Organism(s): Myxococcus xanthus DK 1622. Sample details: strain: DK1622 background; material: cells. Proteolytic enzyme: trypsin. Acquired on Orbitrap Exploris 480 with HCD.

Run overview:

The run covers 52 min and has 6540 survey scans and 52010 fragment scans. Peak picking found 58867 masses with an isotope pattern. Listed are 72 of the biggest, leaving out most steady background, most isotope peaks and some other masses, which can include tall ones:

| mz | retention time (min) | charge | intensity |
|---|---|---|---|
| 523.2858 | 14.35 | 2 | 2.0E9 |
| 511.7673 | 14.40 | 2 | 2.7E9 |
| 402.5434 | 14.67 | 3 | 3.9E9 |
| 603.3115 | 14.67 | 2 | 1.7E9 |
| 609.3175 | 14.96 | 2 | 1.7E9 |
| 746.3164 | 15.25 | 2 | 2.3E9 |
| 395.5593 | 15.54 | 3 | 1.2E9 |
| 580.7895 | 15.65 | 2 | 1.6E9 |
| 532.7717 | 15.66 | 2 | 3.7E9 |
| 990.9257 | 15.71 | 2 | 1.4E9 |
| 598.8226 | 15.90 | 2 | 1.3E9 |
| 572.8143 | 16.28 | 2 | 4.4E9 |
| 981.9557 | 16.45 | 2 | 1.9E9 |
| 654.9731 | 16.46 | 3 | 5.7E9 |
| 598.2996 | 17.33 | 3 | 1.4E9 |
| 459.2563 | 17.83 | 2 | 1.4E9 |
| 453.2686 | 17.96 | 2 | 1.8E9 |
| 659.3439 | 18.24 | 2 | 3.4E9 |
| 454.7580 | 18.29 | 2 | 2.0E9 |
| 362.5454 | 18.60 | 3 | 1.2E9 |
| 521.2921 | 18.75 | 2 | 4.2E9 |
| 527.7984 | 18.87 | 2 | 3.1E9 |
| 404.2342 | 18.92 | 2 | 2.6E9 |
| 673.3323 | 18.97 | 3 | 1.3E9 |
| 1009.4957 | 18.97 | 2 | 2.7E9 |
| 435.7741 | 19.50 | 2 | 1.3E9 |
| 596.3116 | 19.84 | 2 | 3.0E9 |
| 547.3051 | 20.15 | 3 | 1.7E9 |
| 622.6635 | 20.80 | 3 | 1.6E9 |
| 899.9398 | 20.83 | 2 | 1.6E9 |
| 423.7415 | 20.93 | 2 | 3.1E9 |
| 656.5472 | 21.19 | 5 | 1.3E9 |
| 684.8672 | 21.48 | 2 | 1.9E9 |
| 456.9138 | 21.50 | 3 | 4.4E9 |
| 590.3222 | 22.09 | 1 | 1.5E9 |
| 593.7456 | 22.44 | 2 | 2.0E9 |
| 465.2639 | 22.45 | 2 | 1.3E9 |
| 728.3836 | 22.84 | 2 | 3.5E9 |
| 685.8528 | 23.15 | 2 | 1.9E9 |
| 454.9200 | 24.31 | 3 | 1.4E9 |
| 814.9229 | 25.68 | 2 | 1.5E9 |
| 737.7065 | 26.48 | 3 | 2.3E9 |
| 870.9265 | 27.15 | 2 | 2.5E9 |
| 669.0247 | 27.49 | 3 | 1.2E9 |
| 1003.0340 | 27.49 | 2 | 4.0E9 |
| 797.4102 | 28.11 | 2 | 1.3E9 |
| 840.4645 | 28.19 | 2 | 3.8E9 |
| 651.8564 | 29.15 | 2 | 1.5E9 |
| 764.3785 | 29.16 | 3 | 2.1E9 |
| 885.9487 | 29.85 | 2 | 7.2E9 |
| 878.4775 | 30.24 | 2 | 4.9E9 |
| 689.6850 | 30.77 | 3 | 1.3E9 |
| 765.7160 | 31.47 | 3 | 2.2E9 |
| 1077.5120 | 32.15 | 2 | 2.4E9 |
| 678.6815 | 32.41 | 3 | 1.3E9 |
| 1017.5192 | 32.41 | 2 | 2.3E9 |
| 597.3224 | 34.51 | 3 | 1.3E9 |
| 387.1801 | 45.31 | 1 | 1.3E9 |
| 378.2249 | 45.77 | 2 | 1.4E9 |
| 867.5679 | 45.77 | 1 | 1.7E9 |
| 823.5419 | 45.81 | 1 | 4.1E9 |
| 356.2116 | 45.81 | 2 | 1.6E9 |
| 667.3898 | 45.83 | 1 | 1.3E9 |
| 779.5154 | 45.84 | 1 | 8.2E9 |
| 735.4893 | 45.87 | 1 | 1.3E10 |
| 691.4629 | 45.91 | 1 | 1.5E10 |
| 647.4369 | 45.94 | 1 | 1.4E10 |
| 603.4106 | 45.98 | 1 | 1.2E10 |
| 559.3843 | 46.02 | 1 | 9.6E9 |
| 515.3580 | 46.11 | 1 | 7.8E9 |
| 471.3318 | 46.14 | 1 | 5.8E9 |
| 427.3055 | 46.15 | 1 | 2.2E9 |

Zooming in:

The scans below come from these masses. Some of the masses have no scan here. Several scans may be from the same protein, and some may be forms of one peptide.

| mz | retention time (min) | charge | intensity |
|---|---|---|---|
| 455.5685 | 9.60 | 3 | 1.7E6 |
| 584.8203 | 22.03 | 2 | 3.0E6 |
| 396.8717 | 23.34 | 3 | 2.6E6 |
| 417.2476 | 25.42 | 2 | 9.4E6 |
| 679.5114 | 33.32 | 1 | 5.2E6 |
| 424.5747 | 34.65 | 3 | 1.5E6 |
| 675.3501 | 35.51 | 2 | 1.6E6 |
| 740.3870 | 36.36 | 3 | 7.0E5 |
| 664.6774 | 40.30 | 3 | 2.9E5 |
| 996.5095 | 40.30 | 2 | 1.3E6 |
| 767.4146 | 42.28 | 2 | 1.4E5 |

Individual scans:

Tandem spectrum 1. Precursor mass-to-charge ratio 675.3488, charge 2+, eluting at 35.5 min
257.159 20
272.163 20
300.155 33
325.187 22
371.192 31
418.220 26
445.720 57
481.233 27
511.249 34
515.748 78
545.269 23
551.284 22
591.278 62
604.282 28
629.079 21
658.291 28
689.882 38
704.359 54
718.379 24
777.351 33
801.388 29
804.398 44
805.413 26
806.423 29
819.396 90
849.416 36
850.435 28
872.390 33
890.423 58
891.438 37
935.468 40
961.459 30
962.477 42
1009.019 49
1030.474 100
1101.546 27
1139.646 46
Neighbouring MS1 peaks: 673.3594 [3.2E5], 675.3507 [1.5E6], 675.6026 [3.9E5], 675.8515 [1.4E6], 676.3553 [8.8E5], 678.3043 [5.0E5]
Fragment annotation: 371.192 = b4, 591.278 = b6 +GY, 704.359 = b7 +I, 819.396 = b8 +D, 890.423 = b9 +A, 961.459 = b10 +A, 801.388 = b8-H2O, 1030.474 = b11-H2O, 272.163 = internal-SAL, 300.155 = internal-IDA
Suggested sequence: LAADGYIDAASALV (highly likely)

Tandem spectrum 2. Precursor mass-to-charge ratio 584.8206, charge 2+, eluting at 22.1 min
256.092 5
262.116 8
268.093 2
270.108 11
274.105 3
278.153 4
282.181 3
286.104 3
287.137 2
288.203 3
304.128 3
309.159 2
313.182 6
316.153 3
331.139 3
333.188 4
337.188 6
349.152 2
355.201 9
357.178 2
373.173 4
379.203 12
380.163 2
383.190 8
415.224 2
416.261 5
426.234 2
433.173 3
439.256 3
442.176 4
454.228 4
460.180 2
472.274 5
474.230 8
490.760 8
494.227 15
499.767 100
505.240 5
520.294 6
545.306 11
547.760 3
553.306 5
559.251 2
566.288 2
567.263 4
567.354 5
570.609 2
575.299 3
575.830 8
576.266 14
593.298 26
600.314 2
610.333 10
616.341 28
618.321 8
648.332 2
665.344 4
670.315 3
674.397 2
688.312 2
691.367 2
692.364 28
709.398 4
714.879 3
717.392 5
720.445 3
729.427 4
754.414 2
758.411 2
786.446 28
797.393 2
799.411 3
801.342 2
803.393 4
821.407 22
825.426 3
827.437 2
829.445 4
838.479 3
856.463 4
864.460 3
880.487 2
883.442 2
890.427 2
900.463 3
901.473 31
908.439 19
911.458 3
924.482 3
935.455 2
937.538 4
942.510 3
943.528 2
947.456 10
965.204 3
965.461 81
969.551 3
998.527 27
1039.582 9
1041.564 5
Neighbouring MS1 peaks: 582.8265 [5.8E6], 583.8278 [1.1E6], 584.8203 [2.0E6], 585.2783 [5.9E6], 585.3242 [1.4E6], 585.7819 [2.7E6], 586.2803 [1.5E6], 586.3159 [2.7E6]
Fragment annotation: 288.203 = y2 +LR, 416.261 = y3 +Q, 545.306 = y4 +E, 616.341 = y5 +A, 729.427 = y6 +L, 786.446 = y7 +G, 901.473 = y8 +D, 998.527 = y9 +P, 499.767 = y9(2+), 383.190 = b4, 490.760 = y9-H2O(2+), 355.201 = a4, 270.108 = internal-PDG, 357.178 = internal-DGLA, 454.228 = internal-PDGLA
Suggested sequence: AVPDGLAEQLR (almost certain)
Further peaks fit a co-eluting peptide: GFGSEVVDTMK, 2+, precursor 585.28. Ions: 278.153 = y2, 349.152 = b4, 379.203 = y3, 494.227 = y4, 593.298 = y5, 692.364 = y6, 821.407 = y7, 908.439 = y8, 965.461 = y9

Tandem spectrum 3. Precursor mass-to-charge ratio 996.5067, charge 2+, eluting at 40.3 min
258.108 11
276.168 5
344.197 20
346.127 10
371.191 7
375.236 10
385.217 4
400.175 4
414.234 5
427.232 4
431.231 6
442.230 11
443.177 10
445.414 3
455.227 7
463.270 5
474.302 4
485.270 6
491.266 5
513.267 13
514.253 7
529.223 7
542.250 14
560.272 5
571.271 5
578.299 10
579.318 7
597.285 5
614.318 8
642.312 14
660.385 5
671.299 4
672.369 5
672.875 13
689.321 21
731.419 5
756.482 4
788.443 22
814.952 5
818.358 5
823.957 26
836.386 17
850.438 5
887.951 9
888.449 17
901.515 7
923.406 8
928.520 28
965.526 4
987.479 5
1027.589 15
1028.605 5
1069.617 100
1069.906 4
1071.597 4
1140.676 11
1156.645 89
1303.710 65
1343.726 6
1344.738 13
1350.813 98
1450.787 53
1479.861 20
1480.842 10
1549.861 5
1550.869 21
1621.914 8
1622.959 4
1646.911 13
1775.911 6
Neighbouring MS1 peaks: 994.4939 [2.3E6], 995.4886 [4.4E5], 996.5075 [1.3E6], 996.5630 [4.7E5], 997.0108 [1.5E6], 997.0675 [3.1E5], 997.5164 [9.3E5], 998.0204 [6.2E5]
Fragment annotation: 276.168 = y2 +TR, 375.236 = y3 +V, 474.302 = y4 +V, 660.385 = y5 +W, 731.419 = y6 +A, 788.443 = y7 +G, 901.515 = y8 +L, 1069.617 = y10 +PA, 1156.645 = y11 +S, 1303.710 = y12 +F, 1450.787 = y13 +F, 1549.861 = y14 +V, 1646.911 = y15 +P, 823.957 = y15(2+), 346.127 = b3 +SEE, 443.177 = b4 +P, 542.250 = b5 +V, 689.321 = b6 +F, 836.386 = b7 +F, 923.406 = b8 +S, 814.952 = y15-H2O(2+), 671.299 = b6-H2O, 818.358 = b7-H2O, 514.253 = a5, 344.197 = internal-PVF, 491.266 = internal-PVFF, 578.299 = internal-PVFFS
Suggested sequence: SEEPVFFSPALGAWVVTR (highly likely)
Further peaks fit a co-eluting peptide: GAELAAEPILVGDLLVQGAR, 2+, precursor 996.56. Ions: 258.108 = b3, 371.191 = b4, 442.230 = b5, 513.267 = b6, 642.312 = b7, 928.520 = y9, 965.526 = b10, 1027.589 = y10, 1140.676 = y11, 1350.813 = y13, 1479.861 = y14

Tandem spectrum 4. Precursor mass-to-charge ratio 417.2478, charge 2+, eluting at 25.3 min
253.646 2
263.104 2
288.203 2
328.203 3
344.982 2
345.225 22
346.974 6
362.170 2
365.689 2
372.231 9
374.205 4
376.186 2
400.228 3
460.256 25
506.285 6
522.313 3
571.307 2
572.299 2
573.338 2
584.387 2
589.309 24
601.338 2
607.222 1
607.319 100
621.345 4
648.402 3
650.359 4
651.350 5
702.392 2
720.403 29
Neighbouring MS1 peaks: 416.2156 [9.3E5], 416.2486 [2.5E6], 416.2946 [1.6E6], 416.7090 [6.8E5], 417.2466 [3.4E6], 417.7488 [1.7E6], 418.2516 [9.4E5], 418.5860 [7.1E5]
Fragment annotation: 345.225 = y3 +VAR, 460.256 = y4 +D, 607.319 = y5 +F, 720.403 = y6 +L, 328.203 = y3-NH3, 589.309 = y5-H2O, 702.392 = y6-H2O, 263.104 = internal-FD, 362.170 = internal-FDV, 376.186 = internal-LFD
Suggested sequence: ILFDVAR (more likely than not) or LLFDVAR (less likely)

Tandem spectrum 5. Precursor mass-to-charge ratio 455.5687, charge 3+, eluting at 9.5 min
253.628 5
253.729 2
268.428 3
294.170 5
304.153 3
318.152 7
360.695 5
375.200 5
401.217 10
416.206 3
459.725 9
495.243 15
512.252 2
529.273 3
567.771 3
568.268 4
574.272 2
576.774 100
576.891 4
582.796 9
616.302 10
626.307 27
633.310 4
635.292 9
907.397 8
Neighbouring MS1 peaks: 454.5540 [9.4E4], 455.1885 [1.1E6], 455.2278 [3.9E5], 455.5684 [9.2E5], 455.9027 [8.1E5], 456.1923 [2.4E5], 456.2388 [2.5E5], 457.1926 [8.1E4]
Fragment annotation: 375.200 = y3 +EAR, 416.206 = y7(2+), 459.725 = y8(2+) +S, 495.243 = y9(2+) +A, 576.774 = y10(2+) +Y, 626.307 = y11(2+) +V, 567.771 = y10-H2O(2+), 568.268 = y10-NH3(2+)
Suggested sequence: IVYASANRDEAR (almost certain)

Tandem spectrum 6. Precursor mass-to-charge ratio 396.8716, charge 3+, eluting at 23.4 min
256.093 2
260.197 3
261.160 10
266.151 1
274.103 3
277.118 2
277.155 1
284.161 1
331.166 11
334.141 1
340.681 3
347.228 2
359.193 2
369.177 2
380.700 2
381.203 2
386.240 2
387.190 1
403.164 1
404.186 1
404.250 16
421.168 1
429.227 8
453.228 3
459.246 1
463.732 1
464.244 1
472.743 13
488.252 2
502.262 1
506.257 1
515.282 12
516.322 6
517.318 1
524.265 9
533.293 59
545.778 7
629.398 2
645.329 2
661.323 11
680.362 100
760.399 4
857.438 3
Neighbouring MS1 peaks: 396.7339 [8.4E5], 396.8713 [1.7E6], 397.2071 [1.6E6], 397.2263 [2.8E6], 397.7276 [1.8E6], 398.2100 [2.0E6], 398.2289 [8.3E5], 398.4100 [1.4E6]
Fragment annotation: 453.228 = y3 +MFR, 524.265 = y4 +A, 661.323 = y5 +H, 331.166 = y5(2+), 760.399 = y6 +V, 380.700 = y6(2+), 857.438 = y7 +P, 429.227 = y7(2+), 472.743 = y8(2+) +S, 506.257 = y4-H2O, 463.732 = y8-H2O(2+), 266.151 = internal-SPV-H2O, 284.161 = internal-SPV
Suggested sequence: MISPVHAMFR (almost certain)

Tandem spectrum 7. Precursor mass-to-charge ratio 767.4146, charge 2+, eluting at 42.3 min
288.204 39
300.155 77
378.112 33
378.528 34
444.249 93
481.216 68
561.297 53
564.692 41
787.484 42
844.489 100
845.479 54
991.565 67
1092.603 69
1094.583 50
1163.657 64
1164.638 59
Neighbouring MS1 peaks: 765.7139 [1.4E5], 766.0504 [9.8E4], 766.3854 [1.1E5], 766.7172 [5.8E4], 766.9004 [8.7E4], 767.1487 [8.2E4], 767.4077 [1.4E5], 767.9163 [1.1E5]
Fragment annotation: 288.204 = y2 +LR, 561.297 = y5 +ASD, 844.489 = y8 +GIL, 991.565 = y9 +F, 1092.603 = y10 +T, 1163.657 = y11 +A, 300.155 = b3 +DAL
Suggested sequence: DALAATFGILASDLR (almost certain)

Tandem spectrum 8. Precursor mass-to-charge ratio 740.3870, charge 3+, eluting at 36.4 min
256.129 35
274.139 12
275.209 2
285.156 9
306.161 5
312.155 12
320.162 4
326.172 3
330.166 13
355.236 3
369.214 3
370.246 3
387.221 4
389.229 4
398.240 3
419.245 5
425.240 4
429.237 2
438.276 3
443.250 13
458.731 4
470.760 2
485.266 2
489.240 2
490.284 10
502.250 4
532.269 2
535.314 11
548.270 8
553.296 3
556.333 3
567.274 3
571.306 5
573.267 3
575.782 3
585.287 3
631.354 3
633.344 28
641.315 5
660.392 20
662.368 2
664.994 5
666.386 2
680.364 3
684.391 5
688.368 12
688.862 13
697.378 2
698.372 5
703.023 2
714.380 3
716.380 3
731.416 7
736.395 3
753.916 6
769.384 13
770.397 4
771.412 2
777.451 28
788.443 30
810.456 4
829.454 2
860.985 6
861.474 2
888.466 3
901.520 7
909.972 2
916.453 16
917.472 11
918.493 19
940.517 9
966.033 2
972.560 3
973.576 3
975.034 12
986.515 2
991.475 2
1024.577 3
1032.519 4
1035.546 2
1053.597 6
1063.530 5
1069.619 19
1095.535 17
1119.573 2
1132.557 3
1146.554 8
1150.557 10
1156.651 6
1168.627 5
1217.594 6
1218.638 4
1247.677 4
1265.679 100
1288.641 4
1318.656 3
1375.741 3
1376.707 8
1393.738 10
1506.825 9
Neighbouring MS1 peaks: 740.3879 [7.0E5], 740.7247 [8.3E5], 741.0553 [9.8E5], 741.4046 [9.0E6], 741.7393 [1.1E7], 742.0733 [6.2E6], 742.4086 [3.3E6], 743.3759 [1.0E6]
Compared with scan 3, this peptide measures about 227.14 Da heavier. Shared peaks include that scan's y5, y6, y7, y8, y10 and y11. Shifted by that mass: that scan's b3 to 573.267 (b5 here), b5 to 769.384 (b7 here), b6 to 916.453 (b8 here), b7 to 1063.530 (b9 here), b8 to 1150.557 (b10 here).
Fragment annotation: 660.392 = y5, 731.416 = y6 +A, 788.443 = y7 +G, 901.520 = y8 +L, 972.560 = y9 +A, 1069.619 = y10 +P, 535.314 = y10(2+), 1156.651 = y11 +S, 888.466 = y16(2+), 573.267 = b5, 769.384 = b7 +PV, 916.453 = b8 +F, 458.731 = b8(2+), 1063.530 = b9 +F, 532.269 = b9(2+), 1150.557 = b10 +S, 575.782 = b10(2+), 1318.656 = b12 +PA, 716.380 = b13(2+) +L, 714.380 = y6-NH3, 771.412 = y7-NH3, 1132.557 = b10-H2O, 567.274 = b10-NH3(2+), 256.129 = internal-SPA, 326.172 = internal-EPV, 369.214 = internal-SPAL
Suggested sequence: ARSEEPVFFSPALGAWVVTR (highly likely)
Further peaks fit a co-eluting peptide: GLNISFVTTAANDEQGLALMR, 3+, precursor 741.05. Ions: 285.156 = b3, 306.161 = y2, 398.240 = b4, 419.245 = y3, 490.284 = y4, 1032.519 = y9, 1146.554 = y10, 1217.594 = y11, 1288.641 = y12

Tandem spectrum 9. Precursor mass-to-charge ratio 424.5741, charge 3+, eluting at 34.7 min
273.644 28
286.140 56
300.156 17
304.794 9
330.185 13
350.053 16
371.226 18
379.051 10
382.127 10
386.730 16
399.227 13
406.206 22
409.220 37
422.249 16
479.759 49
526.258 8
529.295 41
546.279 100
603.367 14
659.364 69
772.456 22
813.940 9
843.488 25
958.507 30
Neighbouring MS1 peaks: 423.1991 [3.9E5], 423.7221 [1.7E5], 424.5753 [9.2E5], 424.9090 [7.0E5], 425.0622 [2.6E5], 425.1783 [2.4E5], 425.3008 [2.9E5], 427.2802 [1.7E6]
Fragment annotation: 409.220 = y3 +SFR, 546.279 = y4 +H, 273.644 = y4(2+), 659.364 = y5 +I, 330.185 = y5(2+), 772.456 = y6 +L, 386.730 = y6(2+), 843.488 = y7 +A, 422.249 = y7(2+), 958.507 = y8 +D, 479.759 = y8(2+), 529.295 = y9(2+) +V, 286.140 = internal-VDA, 300.156 = internal-DAL, 399.227 = internal-LVDA
Suggested sequence: TLVDALIHSFR (almost certain)

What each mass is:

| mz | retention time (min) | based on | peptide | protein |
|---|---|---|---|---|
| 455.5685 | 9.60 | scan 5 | IVYASANRDEAR | Cytochrome P450 family protein (Q1D2P8) |
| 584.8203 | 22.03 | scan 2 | AVPDGLAEQLR | SWIM zinc finger domain protein (Q1DFZ9) |
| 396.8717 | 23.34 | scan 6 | MISPVHAMFR | Cytochrome P450 family protein (Q1D2P8) |
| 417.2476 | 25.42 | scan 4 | ILFDVAR (I or L uncertain) | SWIM zinc finger domain protein (Q1DFZ9) |
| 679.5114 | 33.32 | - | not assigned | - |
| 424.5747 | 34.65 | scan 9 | TLVDALIHSFR | Cytochrome P450 family protein (Q1D2P8) |
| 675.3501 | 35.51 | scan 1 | LAADGYIDAASALV | SWIM zinc finger domain protein (Q1DFZ9) |
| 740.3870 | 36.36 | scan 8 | ARSEEPVFFSPALGAWVVTR | Cytochrome P450 family protein (Q1D2P8) |
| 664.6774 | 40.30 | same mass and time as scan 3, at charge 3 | SEEPVFFSPALGAWVVTR | Cytochrome P450 family protein (Q1D2P8) |
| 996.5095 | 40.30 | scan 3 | SEEPVFFSPALGAWVVTR | Cytochrome P450 family protein (Q1D2P8) |
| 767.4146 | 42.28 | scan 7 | DALAATFGILASDLR | SWIM zinc finger domain protein (Q1DFZ9) |

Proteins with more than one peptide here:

- Scans 1, 2, 4 and 7: 4 peptides of SWIM zinc finger domain protein (MXAN_0141, Q1DFZ9). These scans cover residues 53-67, 353-363, 401-407 and 604-617 of its 617 residues.
- Scans 3, 5, 6, 8 and 9: 5 peptides of Cytochrome P450 family protein (MXAN_4919, Q1D2P8). These scans cover residues 32-51, 129-139, 295-304 and 325-336 of its 421 residues.